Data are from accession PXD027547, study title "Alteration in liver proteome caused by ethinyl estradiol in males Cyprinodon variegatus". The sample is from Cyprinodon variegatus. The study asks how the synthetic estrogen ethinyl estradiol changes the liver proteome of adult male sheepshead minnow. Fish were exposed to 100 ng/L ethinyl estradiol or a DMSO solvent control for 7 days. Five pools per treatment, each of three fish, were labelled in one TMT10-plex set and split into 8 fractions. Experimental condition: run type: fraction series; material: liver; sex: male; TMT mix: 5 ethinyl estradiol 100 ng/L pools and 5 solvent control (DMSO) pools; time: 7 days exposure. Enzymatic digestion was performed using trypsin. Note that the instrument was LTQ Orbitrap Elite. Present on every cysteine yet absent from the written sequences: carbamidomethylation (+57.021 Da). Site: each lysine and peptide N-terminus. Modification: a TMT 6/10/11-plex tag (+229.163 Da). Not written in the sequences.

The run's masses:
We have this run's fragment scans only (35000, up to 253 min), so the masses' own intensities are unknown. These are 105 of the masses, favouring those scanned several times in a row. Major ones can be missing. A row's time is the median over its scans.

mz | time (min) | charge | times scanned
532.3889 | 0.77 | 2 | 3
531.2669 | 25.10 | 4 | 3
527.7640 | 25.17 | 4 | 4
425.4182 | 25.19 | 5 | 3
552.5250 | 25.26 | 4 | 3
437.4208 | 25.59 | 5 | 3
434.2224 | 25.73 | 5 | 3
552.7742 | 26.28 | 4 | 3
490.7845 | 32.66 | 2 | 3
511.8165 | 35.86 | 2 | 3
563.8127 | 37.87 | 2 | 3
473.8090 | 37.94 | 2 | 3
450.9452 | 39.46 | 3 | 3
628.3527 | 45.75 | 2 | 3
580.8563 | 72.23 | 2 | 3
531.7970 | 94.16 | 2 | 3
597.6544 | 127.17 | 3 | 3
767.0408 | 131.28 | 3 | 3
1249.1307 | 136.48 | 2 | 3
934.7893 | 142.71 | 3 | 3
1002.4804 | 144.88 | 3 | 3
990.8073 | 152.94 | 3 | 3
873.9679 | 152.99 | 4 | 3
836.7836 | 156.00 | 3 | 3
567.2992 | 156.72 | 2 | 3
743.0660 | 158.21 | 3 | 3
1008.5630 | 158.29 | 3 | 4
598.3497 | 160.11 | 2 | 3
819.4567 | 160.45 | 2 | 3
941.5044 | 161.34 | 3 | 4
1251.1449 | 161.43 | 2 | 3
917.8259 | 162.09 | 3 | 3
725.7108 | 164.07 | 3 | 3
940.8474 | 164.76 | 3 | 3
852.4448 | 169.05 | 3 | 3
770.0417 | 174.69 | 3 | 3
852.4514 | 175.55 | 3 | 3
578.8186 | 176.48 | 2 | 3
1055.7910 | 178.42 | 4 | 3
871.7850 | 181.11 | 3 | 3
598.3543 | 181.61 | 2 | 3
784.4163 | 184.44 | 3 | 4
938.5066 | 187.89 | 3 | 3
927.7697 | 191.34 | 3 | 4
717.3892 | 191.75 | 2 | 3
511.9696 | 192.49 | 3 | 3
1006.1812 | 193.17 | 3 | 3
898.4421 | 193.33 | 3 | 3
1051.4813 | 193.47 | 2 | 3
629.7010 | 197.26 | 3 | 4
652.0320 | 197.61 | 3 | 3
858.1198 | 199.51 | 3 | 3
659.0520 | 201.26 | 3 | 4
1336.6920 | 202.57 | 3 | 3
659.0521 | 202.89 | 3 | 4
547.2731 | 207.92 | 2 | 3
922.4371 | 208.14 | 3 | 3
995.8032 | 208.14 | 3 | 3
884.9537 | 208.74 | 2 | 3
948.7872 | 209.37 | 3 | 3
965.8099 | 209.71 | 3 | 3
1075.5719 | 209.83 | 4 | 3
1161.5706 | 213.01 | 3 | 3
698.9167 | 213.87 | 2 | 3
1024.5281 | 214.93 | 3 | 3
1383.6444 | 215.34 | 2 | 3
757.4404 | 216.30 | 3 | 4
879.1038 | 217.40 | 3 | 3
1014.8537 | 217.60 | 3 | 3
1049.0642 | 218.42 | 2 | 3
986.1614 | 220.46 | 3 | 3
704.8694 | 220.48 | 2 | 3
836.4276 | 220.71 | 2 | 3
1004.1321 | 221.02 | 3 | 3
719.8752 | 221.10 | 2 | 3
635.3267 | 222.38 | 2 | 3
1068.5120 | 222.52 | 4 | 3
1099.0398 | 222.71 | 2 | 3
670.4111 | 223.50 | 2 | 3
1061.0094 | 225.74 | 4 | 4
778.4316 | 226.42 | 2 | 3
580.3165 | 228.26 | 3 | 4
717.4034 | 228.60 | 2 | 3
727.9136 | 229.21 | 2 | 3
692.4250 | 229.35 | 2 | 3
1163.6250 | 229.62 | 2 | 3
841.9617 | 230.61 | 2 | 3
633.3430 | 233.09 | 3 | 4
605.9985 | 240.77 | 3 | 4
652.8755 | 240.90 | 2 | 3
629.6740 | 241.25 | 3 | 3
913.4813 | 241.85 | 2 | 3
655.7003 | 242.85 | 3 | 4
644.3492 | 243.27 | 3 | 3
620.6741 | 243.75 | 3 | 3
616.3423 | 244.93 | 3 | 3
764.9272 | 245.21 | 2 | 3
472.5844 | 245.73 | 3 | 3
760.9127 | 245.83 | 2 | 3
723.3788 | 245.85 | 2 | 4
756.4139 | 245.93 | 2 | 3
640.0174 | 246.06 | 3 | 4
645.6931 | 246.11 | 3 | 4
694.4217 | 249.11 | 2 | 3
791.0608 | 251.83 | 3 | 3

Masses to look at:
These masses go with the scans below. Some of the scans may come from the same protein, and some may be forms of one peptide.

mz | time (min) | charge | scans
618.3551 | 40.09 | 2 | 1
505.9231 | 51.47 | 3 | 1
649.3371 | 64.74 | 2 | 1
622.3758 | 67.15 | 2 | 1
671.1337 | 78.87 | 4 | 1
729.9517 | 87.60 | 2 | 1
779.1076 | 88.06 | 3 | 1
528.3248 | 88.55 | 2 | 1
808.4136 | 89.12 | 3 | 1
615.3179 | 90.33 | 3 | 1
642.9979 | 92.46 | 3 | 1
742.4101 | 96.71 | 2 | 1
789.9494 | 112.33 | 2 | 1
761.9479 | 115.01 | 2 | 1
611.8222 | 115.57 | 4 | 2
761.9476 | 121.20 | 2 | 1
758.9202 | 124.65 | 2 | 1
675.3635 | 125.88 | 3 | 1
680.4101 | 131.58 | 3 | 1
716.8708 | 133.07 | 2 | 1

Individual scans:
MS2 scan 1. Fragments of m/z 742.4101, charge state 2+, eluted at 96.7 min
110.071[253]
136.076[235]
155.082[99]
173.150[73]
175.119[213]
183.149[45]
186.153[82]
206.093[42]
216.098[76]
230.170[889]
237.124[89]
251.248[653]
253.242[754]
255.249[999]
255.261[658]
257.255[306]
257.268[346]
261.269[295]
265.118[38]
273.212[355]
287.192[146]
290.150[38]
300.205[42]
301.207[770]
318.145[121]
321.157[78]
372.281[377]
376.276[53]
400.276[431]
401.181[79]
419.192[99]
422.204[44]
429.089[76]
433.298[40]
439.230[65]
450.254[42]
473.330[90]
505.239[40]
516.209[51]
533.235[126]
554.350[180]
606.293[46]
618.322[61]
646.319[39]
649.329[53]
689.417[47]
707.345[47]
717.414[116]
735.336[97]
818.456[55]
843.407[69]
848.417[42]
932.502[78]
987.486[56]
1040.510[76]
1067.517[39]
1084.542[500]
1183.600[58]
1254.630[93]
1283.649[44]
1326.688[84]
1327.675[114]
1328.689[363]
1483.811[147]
Possible identities:
1. AVPGYTNITYR 99%
From: Zgc:162396 (A0A3Q2EH43)
Assignments:
  175.119 y1
  439.230 y3
  987.486 y8
  1084.542 y9
  1183.600 y10
  301.207 b1
  400.276 b2
  554.350 b4
  717.414 b5
  818.456 b6
  932.502 b7
  321.157 y2-NH3
  422.204 y3-NH3
  649.329 y5-NH3
  1067.517 y9-NH3
  273.212 a1
  372.281 a2
  689.417 a5
  1483.811 p
  318.145 int(PGY)
  419.192 int(PGYT)
  533.235 int(PGYTN)
  646.319 int(PGYTNI)
  136.076 Y immonium
  230.170 intact tag

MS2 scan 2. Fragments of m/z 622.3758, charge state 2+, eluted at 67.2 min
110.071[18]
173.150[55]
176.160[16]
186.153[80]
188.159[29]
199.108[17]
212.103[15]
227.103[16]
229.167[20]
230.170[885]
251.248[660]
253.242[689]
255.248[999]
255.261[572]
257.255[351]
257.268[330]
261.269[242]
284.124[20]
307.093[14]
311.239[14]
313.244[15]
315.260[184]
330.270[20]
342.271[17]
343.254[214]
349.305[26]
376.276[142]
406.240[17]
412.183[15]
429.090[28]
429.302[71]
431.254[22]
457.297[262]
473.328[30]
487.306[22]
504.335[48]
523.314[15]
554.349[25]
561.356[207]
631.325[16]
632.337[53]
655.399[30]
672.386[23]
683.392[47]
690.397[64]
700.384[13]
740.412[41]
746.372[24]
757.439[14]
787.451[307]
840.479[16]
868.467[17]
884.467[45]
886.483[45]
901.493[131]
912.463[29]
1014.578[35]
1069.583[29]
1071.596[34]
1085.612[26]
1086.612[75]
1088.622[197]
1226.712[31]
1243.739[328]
Possible identities:
1. LNPEGQK 99%
From: GrpE protein homolog (A0A3Q2D0Z2)
Assignments:
  376.276 y1
  504.335 y2
  561.356 y3
  690.397 y4
  787.451 y5
  901.493 y6
  343.254 b1
  457.297 b2
  554.349 b3
  683.392 b4
  740.412 b5
  868.467 b6
  487.306 y2-NH3
  672.386 y4-H2O
  884.467 y6-NH3
  315.260 a1
  429.302 a2
  655.399 a4
  840.479 a6
  1243.739 p
  284.124 int(PEG)
  412.183 int(PEGQ)
  230.170 intact tag

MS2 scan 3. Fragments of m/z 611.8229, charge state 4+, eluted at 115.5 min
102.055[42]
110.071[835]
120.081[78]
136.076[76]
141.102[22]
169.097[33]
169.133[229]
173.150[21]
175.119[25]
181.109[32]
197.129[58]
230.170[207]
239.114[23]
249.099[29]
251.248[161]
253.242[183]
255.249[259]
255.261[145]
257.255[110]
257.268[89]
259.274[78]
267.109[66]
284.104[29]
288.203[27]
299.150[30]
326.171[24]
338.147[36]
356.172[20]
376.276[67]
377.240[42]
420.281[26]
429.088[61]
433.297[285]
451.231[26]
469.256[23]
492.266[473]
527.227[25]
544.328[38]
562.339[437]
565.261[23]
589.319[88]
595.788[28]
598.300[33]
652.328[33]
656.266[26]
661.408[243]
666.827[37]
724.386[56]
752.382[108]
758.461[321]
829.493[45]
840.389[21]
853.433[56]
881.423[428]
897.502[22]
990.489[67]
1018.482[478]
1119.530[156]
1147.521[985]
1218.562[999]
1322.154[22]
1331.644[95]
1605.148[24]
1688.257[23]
Possible identities:
1. FDPYEHEALFHAPVEGK 99%
From: GrpE protein homolog (A0A3Q2D0Z2)
Assignments:
  376.276 y1
  433.297 y2
  562.339 y3
  661.408 y4
  758.461 y5
  829.493 y6
  377.240 b1
  492.266 b2
  589.319 b3
  752.382 b4
  881.423 b5
  1018.482 b6
  1147.521 b7
  1218.562 b8
  1331.644 b9
  544.328 y3-H2O
  565.261 b7-H2O 2+
  724.386 a4
  853.433 a5
  990.489 a6
  1119.530 a7
  141.102 int(AP-CO)
  169.097 int(AP)
  169.133 int(PV-CO)
  197.129 int(PV)
  239.114 int(EH-CO)
  249.099 int(EH-H2O)
  267.109 int(EH)
  326.171 int(PVE)
  338.147 int(HEA)
  356.172 int(FHA)
  451.231 int(HEAL)
  469.256 int(ALFH)
  527.227 int(PYEH)
  656.266 int(PYEHE)
  102.055 E immonium
  110.071 H immonium
  120.081 F immonium
  136.076 Y immonium
  230.170 intact tag

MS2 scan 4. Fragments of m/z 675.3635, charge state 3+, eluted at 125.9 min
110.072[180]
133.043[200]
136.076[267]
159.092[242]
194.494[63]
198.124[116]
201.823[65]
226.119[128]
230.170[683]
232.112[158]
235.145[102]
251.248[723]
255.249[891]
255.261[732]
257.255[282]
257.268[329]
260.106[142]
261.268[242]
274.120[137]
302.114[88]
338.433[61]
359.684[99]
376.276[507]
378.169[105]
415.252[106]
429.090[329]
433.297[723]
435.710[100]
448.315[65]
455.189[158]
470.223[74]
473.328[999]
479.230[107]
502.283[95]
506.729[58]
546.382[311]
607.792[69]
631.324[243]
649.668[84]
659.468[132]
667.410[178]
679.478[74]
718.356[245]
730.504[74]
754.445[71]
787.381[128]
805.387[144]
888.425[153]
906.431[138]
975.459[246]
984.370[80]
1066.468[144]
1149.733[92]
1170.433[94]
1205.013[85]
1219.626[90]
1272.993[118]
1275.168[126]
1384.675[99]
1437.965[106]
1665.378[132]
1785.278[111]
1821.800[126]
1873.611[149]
Possible identities:
1. GGASESSTCVEALLGK 99%
From: LLGL scribble cell polarity complex component 1 (A0A3Q2G7E5)
Assignments:
  376.276 y1
  433.297 y2
  546.382 y3
  659.468 y4
  730.504 y5
  415.252 b3
  502.283 b4
  631.324 b5
  718.356 b6
  805.387 b7
  906.431 b8
  1066.468 b9
  787.381 b7-H2O
  888.425 b8-H2O
  133.043 C(cam) immonium
  230.170 intact tag

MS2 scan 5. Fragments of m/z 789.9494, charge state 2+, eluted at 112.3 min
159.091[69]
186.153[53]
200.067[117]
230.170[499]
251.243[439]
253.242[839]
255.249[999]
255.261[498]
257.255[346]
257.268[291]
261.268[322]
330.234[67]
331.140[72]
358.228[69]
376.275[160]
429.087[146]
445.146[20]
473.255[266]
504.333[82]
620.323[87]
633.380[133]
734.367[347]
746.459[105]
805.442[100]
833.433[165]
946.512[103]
Possible identities:
1. QDFNVLEQK 99%
From: Adducin 3 (gamma) a (A0A3Q2EJY1)
Assignments:
  376.275 y1
  504.333 y2
  633.380 y3
  746.459 y4
  358.228 b1
  473.255 b2
  620.323 b3
  734.367 b4
  833.433 b5
  946.512 b6
  330.234 a1
  805.442 a5
  230.170 intact tag

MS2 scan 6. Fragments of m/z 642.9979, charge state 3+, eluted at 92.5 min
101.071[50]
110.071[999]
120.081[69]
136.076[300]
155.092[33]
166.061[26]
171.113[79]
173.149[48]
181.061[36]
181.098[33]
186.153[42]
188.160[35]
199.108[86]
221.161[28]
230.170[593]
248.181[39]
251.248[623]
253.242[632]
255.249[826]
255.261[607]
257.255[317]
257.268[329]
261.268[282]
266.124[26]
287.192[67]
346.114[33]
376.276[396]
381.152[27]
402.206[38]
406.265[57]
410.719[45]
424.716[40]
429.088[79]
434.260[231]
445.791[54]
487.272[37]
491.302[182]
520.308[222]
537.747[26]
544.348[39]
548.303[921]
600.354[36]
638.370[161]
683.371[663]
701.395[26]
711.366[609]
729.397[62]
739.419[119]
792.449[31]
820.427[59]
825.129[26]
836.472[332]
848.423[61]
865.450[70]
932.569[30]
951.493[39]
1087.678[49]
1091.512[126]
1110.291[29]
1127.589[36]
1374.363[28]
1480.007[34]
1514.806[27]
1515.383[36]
Possible identities:
1. GFNYHQDPTFDK 99%
From: Plexin b2a, tandem duplicate 1 (A0A3Q2FL82)
Assignments:
  376.276 y1
  491.302 y2
  638.370 y3
  739.419 y4
  836.472 y5
  951.493 y6
  287.192 b1
  434.260 b2
  548.303 b3
  711.366 b4
  848.423 b5
  424.716 b5 2+
  1091.512 b7
  537.747 b7-NH3 2+
  406.265 a2
  520.308 a3
  683.371 a4
  820.427 a5
  171.113 int(PT-CO)
  181.098 int(PT-H2O)
  199.108 int(PT)
  266.124 int(HQ)
  381.152 int(HQD)
  101.071 Q immonium
  110.071 H immonium
  120.081 F immonium
  136.076 Y immonium
  230.170 intact tag

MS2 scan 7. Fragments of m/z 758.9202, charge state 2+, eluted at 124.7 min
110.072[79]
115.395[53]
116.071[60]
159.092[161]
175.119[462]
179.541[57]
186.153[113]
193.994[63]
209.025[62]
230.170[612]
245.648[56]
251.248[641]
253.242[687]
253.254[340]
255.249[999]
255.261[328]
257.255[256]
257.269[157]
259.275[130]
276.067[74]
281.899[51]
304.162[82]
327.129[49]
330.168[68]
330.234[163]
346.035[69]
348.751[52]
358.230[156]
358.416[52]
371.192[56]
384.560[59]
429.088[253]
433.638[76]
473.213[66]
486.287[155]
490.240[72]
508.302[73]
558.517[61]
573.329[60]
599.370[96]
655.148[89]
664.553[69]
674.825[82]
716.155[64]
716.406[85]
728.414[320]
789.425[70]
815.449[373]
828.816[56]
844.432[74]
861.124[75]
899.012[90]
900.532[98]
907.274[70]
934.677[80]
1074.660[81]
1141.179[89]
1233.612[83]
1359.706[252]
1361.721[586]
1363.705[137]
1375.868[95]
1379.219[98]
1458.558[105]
Possible identities:
1. QQLESLVWER 99%
From: LLGL scribble cell polarity complex component 1 (A0A3Q2G7E5)
Assignments:
  175.119 y1
  304.162 y2
  490.240 y3
  789.425 y6
  358.230 b1
  486.287 b2
  599.370 b3
  728.414 b4
  815.449 b5
  473.213 y3-NH3
  330.234 a1
  330.168 int(LES)
  371.192 int(QLE)
  159.092 W immonium
  230.170 intact tag

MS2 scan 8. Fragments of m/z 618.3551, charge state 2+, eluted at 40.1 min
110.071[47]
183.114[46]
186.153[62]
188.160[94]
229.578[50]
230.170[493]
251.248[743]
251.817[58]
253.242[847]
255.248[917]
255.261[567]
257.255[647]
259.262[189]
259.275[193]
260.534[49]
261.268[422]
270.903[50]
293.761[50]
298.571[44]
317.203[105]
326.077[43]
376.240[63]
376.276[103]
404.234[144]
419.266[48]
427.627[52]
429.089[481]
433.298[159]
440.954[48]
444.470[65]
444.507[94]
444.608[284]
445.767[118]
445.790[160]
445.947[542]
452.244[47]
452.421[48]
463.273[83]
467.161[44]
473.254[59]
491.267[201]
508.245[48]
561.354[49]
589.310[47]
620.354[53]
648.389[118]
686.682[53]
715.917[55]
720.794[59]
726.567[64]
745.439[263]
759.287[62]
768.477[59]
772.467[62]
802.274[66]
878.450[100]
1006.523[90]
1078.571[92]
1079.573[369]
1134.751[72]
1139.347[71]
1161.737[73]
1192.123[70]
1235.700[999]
Possible identities:
1. SSSPNTGK 85%
From: BCL11 transcription factor A a (A0A3Q2D726)
Assignments:
  376.276 y1
  433.298 y2
  648.389 y4
  745.439 y5
  317.203 b1
  404.234 b2
  491.267 b3
  473.254 b3-H2O
  376.240 a2
  463.273 a3
  1235.700 p
  230.170 intact tag

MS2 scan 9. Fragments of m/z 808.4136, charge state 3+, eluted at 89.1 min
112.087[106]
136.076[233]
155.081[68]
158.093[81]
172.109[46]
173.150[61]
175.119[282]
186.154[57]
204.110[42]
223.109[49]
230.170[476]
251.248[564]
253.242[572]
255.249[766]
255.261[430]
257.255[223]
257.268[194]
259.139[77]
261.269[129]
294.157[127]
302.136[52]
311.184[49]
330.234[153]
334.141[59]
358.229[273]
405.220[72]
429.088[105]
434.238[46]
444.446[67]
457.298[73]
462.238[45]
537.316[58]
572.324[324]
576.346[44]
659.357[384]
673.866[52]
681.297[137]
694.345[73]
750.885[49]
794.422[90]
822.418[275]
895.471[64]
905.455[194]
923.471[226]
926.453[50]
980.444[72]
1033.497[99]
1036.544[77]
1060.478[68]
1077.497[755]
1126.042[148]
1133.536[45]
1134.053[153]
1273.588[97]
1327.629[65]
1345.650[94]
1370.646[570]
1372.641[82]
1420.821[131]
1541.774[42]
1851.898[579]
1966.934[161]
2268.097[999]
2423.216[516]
Possible identities:
1. QVDSYTLPGRPGIESCSATR 99%
From: LLGL scribble cell polarity complex component 1 (A0A3Q2G7E5)
Assignments:
  175.119 y1
  434.238 y4
  681.297 y6
  980.444 y9
  1077.497 y10
  694.345 y13 2+
  750.885 y14 2+
  1851.898 y17
  926.453 y17 2+
  1966.934 y18
  1033.497 y19 2+
  358.229 b1
  457.298 b2
  572.324 b3
  659.357 b4
  822.418 b5
  923.471 b6
  1036.544 b7
  673.866 b10 2+
  158.093 y1-NH3
  259.139 y2-NH3
  1060.478 y10-NH3
  1273.588 y12-NH3
  1370.646 y13-NH3
  905.455 b6-H2O
  330.234 a1
  794.422 a5
  895.471 a6
  2423.216 p
  155.081 int(PG)
  302.136 int(VDS)
  311.184 int(PGR)
  112.087 R-NH3 immonium
  136.076 Y immonium
  230.170 intact tag

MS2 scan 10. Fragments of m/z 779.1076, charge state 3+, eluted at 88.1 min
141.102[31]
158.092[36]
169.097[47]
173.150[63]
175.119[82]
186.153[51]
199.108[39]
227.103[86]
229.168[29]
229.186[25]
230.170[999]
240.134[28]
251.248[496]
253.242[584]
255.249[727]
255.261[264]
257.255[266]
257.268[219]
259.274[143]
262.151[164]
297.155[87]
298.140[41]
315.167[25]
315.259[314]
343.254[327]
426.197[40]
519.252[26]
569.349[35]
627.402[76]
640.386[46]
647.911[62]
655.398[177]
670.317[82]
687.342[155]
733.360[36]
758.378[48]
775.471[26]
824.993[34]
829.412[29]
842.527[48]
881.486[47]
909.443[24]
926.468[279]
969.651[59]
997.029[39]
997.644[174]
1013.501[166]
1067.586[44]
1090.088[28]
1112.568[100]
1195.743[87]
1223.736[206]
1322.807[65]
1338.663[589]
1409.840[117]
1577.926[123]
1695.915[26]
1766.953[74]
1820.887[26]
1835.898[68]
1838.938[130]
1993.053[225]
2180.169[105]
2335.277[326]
Possible identities:
1. LPEAKPEVSPAAPAQESR 99%
From: Family with sequence similarity 162 member A (A0A3Q2DUI5)
Assignments:
  175.119 y1
  262.151 y2
  519.252 y4
  687.342 y6
  758.378 y7
  829.412 y8
  926.468 y9
  1013.501 y10
  1112.568 y11
  1338.663 y13
  1695.915 y14
  1766.953 y15
  1993.053 y17
  997.029 y17 2+
  343.254 b1
  569.349 b3
  640.386 b4
  997.644 b5
  1223.736 b7
  1322.807 b8
  1409.840 b9
  1577.926 b11
  824.993 b12 2+
  158.092 y1-NH3
  670.317 y6-NH3
  909.443 y9-NH3
  315.259 a1
  969.651 a5
  1195.743 a7
  240.134 int(PAA)
  297.155 int(PAQ)
  298.140 int(PEA)
  426.197 int(PAQE)
  655.398 int(PEAK)
  881.486 int(PEAKPE)
  230.170 intact tag

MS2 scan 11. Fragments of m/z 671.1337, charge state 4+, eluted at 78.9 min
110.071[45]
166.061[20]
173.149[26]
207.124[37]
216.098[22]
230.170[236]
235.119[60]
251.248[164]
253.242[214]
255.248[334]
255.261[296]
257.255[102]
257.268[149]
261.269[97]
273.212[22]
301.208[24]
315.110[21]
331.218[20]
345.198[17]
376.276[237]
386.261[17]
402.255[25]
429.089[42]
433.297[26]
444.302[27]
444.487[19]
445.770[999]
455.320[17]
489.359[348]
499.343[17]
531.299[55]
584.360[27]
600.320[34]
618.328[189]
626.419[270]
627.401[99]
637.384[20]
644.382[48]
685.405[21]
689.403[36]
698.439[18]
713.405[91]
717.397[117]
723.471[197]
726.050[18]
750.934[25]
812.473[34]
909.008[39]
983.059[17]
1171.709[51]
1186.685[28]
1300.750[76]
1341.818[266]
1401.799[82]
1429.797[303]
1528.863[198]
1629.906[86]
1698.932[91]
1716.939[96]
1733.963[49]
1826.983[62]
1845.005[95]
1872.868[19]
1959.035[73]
Possible identities:
1. ATESVPKEEVTSQNPHLK 99%
From: GrpE protein homolog (A0A3Q2D0Z2)
Assignments:
  376.276 y1
  489.359 y2
  626.419 y3
  723.471 y4
  983.059 y13 2+
  301.208 b1
  402.255 b2
  531.299 b3
  618.328 b4
  717.397 b5
  1171.709 b7
  1300.750 b8
  1429.797 b9
  1528.863 b10
  1629.906 b11
  1716.939 b12
  1845.005 b13
  1959.035 b14
  600.320 b4-H2O
  1698.932 b12-H2O
  1826.983 b13-H2O
  273.212 a1
  689.403 a5
  1401.799 a9
  207.124 int(PH-CO)
  216.098 int(SQ)
  235.119 int(PH)
  455.320 int(PK)
  584.360 int(PKE)
  713.405 int(PKEE)
  812.473 int(PKEEV)
  110.071 H immonium
  230.170 intact tag

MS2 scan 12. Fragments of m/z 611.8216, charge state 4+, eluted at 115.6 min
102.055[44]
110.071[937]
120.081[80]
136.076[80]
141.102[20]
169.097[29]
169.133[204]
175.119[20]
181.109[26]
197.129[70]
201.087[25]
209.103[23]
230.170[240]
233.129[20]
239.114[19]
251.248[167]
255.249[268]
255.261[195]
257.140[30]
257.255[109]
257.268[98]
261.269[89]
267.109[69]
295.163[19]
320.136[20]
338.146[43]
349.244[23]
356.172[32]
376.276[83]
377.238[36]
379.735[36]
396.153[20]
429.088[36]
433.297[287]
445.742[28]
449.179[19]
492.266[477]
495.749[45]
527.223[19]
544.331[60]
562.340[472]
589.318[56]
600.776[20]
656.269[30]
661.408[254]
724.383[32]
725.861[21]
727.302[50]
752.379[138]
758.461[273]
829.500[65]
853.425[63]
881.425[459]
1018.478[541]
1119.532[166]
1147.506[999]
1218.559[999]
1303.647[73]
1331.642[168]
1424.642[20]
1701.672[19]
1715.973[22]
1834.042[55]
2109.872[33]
The same precursor as scan 3 and at about the same time. Shared peaks include that scan's b8, b9, y1, y2, y3, y4, y5 and y6.
Possible identities:
1. FDPYEHEALFHAPVEGK 99%
From: GrpE protein homolog (A0A3Q2D0Z2)
Assignments:
  376.276 y1
  433.297 y2
  562.340 y3
  661.408 y4
  758.461 y5
  379.735 y5 2+
  829.500 y6
  377.238 b1
  492.266 b2
  589.318 b3
  752.379 b4
  881.425 b5
  1018.478 b6
  1218.559 b8
  1331.642 b9
  544.331 y3-H2O
  600.776 b8-H2O 2+
  349.244 a1
  724.383 a4
  853.425 a5
  1303.647 a9
  141.102 int(AP-CO)
  169.097 int(AP)
  169.133 int(PV-CO)
  181.109 int(HA-CO)
  197.129 int(PV)
  201.087 int(EA)
  209.103 int(HA)
  239.114 int(EH-CO)
  267.109 int(EH)
  320.136 int(HEA-H2O)
  338.146 int(HEA)
  356.172 int(FHA)
  396.153 int(EHE)
  527.223 int(PYEH)
  656.269 int(PYEHE)
  727.302 int(PYEHEA)
  102.055 E immonium
  110.071 H immonium
  120.081 F immonium
  136.076 Y immonium
  230.170 intact tag

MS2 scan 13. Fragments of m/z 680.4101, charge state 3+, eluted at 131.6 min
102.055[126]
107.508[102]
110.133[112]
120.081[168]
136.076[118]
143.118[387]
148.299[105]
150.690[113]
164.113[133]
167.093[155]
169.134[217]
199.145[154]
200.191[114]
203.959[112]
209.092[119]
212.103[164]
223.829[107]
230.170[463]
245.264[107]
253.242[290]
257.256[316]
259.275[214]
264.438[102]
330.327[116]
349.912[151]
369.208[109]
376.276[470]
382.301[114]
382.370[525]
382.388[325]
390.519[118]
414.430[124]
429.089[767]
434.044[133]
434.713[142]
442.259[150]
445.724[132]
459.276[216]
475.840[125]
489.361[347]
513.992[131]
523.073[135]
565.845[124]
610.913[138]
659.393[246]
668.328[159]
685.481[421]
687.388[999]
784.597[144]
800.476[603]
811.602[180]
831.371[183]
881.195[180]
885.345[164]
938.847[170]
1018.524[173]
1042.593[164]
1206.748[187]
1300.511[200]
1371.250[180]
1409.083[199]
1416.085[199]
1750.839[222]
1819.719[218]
Possible identities:
1. TQVELIEPTNPVLK 99%
From: Glycogen [starch] synthase (A0A3Q2DTW8)
Assignments:
  376.276 y1
  489.361 y2
  685.481 y4
  459.276 b2
  687.388 b4
  800.476 b5
  1042.593 b7
  659.393 a4
  102.055 E immonium
  230.170 intact tag

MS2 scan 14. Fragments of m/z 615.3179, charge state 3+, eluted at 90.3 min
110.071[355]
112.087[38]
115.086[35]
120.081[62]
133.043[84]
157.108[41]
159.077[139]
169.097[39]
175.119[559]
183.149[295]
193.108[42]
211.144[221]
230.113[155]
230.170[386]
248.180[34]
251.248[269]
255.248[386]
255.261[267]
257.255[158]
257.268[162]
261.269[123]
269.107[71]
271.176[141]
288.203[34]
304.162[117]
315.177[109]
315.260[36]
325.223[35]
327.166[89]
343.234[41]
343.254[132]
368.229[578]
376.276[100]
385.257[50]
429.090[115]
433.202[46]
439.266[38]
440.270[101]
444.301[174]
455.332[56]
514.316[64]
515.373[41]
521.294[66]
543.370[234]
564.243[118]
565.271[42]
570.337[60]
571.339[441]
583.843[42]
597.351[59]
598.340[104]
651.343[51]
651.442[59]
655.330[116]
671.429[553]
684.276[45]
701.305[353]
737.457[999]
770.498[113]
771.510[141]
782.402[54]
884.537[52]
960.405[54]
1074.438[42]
Possible identities:
1. ITVAGVNCVHMEER 99%
From: Plexin b2a, tandem duplicate 1 (A0A3Q2FL82)
Assignments:
  175.119 y1
  304.162 y2
  433.202 y3
  564.243 y4
  701.305 y5
  960.405 y7
  1074.438 y8
  343.254 b1
  444.301 b2
  543.370 b3
  671.429 b5
  770.498 b6
  884.537 b7
  157.108 y1-H2O
  684.276 y5-NH3
  315.260 a1
  515.373 a3
  110.071 H immonium
  112.087 R-NH3 immonium
  133.043 C(cam) immonium
  230.170 intact tag

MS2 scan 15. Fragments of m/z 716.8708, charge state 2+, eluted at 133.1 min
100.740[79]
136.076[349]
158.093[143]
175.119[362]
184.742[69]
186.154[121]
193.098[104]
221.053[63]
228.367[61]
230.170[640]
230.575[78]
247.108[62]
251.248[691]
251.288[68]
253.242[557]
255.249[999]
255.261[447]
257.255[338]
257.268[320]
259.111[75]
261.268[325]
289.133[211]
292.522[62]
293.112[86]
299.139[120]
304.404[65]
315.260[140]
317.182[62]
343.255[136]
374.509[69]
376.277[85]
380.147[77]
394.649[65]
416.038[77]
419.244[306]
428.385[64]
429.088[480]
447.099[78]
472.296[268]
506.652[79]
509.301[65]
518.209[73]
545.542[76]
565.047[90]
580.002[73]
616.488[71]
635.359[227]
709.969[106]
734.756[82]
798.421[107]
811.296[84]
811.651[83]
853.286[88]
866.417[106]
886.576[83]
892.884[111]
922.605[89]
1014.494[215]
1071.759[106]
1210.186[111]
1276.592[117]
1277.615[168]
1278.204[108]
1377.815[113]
Possible identities:
1. LEYYTDIMR 98%
From: Plexin b2a, tandem duplicate 1 (A0A3Q2FL82)
Assignments:
  175.119 y1
  419.244 y3
  343.255 b1
  472.296 b2
  635.359 b3
  798.421 b4
  1014.494 b6
  158.093 y1-NH3
  289.133 y2-NH3
  315.260 a1
  380.147 int(YTD)
  136.076 Y immonium
  230.170 intact tag

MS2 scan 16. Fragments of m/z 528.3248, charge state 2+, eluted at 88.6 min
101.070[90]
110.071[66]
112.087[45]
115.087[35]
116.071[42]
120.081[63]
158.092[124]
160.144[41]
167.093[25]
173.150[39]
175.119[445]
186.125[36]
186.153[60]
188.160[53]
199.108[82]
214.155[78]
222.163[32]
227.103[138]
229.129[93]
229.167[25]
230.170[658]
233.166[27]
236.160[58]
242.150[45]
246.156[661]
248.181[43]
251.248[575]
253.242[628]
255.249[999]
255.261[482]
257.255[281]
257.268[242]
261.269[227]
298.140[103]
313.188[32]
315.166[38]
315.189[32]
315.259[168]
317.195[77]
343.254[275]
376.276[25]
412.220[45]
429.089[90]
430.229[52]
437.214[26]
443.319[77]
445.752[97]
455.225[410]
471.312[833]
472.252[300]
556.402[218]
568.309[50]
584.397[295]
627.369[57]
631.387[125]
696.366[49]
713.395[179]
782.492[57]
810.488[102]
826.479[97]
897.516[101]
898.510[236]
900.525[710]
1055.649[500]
Possible identities:
1. IQIPEAR 55%
From: Plexin b2a, tandem duplicate 1 (A0A3Q2FL82), if the peptide is right
Assignments:
  175.119 y1
  246.156 y2
  472.252 y4
  713.395 y6
  343.254 b1
  471.312 b2
  584.397 b3
  810.488 b5
  158.092 y1-NH3
  229.129 y2-NH3
  455.225 y4-NH3
  568.309 y5-NH3
  696.366 y6-NH3
  315.259 a1
  443.319 a2
  556.402 a3
  782.492 a5
  298.140 int(PEA)
  101.070 Q immonium
  112.087 R-NH3 immonium
  230.170 intact tag

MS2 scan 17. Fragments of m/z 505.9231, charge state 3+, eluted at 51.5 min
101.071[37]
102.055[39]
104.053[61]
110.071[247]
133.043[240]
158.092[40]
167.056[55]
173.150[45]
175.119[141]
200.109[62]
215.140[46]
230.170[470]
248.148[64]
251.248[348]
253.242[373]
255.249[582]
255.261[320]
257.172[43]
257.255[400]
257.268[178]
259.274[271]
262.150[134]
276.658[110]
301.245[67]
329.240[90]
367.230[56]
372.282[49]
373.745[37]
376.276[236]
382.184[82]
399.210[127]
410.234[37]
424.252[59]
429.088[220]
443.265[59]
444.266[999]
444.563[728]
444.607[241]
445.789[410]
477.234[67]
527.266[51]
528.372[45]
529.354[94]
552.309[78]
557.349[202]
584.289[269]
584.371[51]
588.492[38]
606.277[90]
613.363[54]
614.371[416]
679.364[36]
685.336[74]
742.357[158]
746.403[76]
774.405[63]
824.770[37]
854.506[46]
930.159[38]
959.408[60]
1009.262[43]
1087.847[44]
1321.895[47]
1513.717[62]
Possible identities:
1. VDLGCGTGQHSR 99%
From: Zgc:162396 (A0A3Q2EH43)
Assignments:
  175.119 y1
  262.150 y2
  399.210 y3
  200.109 y3 2+
  527.266 y4
  584.289 y5
  685.336 y6
  742.357 y7
  959.408 y9
  329.240 b1
  444.266 b2
  557.349 b3
  614.371 b4
  774.405 b5
  158.092 y1-NH3
  382.184 y3-NH3
  301.245 a1
  529.354 a3
  746.403 a5
  101.071 Q immonium
  110.071 H immonium
  133.043 C(cam) immonium
  230.170 intact tag

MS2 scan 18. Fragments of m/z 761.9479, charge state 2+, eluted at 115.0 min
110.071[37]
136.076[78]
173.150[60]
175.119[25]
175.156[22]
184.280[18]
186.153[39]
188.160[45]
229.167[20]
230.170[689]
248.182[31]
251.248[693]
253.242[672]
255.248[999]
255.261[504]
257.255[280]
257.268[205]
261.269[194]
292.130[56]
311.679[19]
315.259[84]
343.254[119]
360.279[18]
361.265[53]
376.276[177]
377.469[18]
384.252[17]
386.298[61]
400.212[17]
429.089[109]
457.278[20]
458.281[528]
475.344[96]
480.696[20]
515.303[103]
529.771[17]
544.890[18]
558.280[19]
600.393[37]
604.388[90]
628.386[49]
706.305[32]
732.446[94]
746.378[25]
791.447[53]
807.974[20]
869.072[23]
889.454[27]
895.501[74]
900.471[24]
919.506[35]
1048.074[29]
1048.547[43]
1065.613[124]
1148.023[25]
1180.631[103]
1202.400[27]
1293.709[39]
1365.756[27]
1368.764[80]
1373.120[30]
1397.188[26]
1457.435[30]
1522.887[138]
Possible identities:
1. LN[Deamidated]GIYQEVK 99%
From: Zgc:162396 (A0A3Q2EH43)
Assignments:
  376.276 y1
  475.344 y2
  604.388 y3
  732.446 y4
  895.501 y5
  1065.613 y7
  1180.631 y8
  343.254 b1
  458.281 b2
  515.303 b3
  628.386 b4
  791.447 b5
  919.506 b6
  1048.547 b7
  315.259 a1
  600.393 a4
  1522.887 p
  136.076 Y immonium
  230.170 intact tag

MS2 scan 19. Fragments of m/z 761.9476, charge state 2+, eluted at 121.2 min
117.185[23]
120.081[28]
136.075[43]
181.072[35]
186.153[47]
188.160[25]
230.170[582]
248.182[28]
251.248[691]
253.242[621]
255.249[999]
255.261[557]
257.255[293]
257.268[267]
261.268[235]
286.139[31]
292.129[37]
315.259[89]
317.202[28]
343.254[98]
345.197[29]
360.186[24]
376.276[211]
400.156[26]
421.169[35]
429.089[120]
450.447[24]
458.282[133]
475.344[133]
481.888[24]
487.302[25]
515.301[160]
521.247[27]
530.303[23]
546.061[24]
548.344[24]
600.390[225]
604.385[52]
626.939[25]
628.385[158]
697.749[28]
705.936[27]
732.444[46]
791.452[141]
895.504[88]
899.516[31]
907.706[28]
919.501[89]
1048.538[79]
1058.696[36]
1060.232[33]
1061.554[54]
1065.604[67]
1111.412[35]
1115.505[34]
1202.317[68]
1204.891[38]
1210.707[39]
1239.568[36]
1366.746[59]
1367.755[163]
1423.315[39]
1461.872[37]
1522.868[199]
The same precursor as scan 18, but 6 min later. Shared peaks include scan 18's b6, b7, y1, y2, y3, y4, y5 and y7.
Possible identities:
1. LN[Deamidated]GIYQEVK 99%
From: Zgc:162396 (A0A3Q2EH43)
Assignments:
  376.276 y1
  475.344 y2
  604.385 y3
  732.444 y4
  895.504 y5
  1065.604 y7
  343.254 b1
  458.282 b2
  515.301 b3
  628.385 b4
  791.452 b5
  919.501 b6
  1048.538 b7
  315.259 a1
  487.302 a3
  600.390 a4
  286.139 int(N[Deamidated]GI)
  421.169 int(YQE)
  136.075 Y immonium
  230.170 intact tag

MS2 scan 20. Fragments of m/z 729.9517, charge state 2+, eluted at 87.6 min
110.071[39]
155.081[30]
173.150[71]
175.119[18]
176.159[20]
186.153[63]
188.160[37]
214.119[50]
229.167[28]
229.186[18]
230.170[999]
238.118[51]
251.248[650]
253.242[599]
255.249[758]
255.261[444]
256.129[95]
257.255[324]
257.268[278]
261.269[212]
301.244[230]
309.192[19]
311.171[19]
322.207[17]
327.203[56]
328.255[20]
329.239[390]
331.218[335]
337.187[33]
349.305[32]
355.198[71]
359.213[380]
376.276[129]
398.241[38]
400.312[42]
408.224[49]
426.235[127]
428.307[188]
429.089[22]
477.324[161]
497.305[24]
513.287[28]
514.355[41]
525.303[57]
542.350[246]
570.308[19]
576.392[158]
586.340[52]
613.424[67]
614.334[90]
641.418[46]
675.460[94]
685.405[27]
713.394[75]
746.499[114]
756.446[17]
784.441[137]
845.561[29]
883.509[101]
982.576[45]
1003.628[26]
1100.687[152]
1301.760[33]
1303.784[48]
Possible identities:
1. EPGTVAVVTK 99%
From: GrpE protein homolog (A0A3Q2D0Z2)
Assignments:
  376.276 y1
  477.324 y2
  576.392 y3
  675.460 y4
  746.499 y5
  845.561 y6
  1003.628 y8
  1100.687 y9
  359.213 b1
  513.287 b3
  614.334 b4
  784.441 b6
  883.509 b7
  982.576 b8
  331.218 a1
  586.340 a4
  756.446 a6
  238.118 int(PGT-H2O)
  256.129 int(PGT)
  355.198 int(PGTV)
  426.235 int(PGTVA)
  525.303 int(PGTVAV)
  230.170 intact tag

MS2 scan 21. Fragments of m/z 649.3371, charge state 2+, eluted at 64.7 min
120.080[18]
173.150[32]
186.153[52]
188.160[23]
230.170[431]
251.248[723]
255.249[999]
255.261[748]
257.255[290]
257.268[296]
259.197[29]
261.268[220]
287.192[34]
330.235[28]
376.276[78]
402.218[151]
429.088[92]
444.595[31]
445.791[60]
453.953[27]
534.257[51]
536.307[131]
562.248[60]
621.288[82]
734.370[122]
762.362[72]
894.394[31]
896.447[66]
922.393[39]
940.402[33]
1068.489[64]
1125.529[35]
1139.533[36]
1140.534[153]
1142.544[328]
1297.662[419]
Possible identities:
1. GDCSLCK 90%
From: Plexin b2a, tandem duplicate 1 (A0A3Q2FL82)
Assignments:
  376.276 y1
  536.307 y2
  896.447 y5
  287.192 b1
  402.218 b2
  562.248 b3
  762.362 b5
  922.393 b6
  259.197 a1
  534.257 a3
  734.370 a5
  894.394 a6
  1297.662 p
  230.170 intact tag

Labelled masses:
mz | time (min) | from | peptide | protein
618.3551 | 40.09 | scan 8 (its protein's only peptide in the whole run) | SSSPNTGK | BCL11 transcription factor A a (A0A3Q2D726) (rests on one peptide)
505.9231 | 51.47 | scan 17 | VDLGCGTGQHSR | Zgc:162396 (A0A3Q2EH43)
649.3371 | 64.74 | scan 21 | GDCSLCK | Plexin b2a, tandem duplicate 1 (A0A3Q2FL82)
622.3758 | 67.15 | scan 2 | LNPEGQK | GrpE protein homolog (A0A3Q2D0Z2)
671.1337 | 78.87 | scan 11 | ATESVPKEEVTSQNPHLK | GrpE protein homolog (A0A3Q2D0Z2)
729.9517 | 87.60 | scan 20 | EPGTVAVVTK | GrpE protein homolog (A0A3Q2D0Z2)
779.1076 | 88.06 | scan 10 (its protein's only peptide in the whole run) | LPEAKPEVSPAAPAQESR | Family with sequence similarity 162 member A (A0A3Q2DUI5) (rests on one peptide)
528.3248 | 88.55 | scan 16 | IQIPEAR (uncertain) | Plexin b2a, tandem duplicate 1 (A0A3Q2FL82), if the peptide is right
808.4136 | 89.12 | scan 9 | QVDSYTLPGRPGIESCSATR | LLGL scribble cell polarity complex component 1 (A0A3Q2G7E5)
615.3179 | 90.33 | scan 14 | ITVAGVNCVHMEER | Plexin b2a, tandem duplicate 1 (A0A3Q2FL82)
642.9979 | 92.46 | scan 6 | GFNYHQDPTFDK | Plexin b2a, tandem duplicate 1 (A0A3Q2FL82)
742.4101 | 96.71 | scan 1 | AVPGYTNITYR | Zgc:162396 (A0A3Q2EH43)
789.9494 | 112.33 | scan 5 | QDFNVLEQK | Adducin 3 (gamma) a (A0A3Q2EJY1)
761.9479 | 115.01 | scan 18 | LN[Deamidated]GIYQEVK | Zgc:162396 (A0A3Q2EH43)
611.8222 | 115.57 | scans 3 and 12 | FDPYEHEALFHAPVEGK | GrpE protein homolog (A0A3Q2D0Z2)
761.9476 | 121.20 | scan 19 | LN[Deamidated]GIYQEVK | Zgc:162396 (A0A3Q2EH43)
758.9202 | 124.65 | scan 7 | QQLESLVWER | LLGL scribble cell polarity complex component 1 (A0A3Q2G7E5)
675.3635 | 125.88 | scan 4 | GGASESSTCVEALLGK | LLGL scribble cell polarity complex component 1 (A0A3Q2G7E5)
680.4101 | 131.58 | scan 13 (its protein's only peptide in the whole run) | TQVELIEPTNPVLK | Glycogen [starch] synthase (A0A3Q2DTW8) (rests on one peptide)
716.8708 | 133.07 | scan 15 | LEYYTDIMR | Plexin b2a, tandem duplicate 1 (A0A3Q2FL82)

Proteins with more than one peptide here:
- Scans 1, 17, 18 and 19: 3 peptides of Zgc:162396 (A0A3Q2EH43). These scans cover residues 46-57, 81-91 and 157-165 of its 272 residues.
- Scans 2, 3, 11, 12 and 20: 4 peptides of GrpE protein homolog (A0A3Q2D0Z2). These scans cover residues 118-135 and 160-193 of its 214 residues.
- Scans 4, 7 and 9: 3 peptides of LLGL scribble cell polarity complex component 1 (A0A3Q2G7E5). These scans cover residues 125-144, 244-253 and 776-791 of its 1064 residues.
- Scans 6, 14, 15 and 21: 4 peptides of Plexin b2a, tandem duplicate 1 (A0A3Q2FL82). These scans cover residues 704-710, 779-792, 1028-1039 and 1299-1307 of its 1750 residues. Scan 16 may belong here too.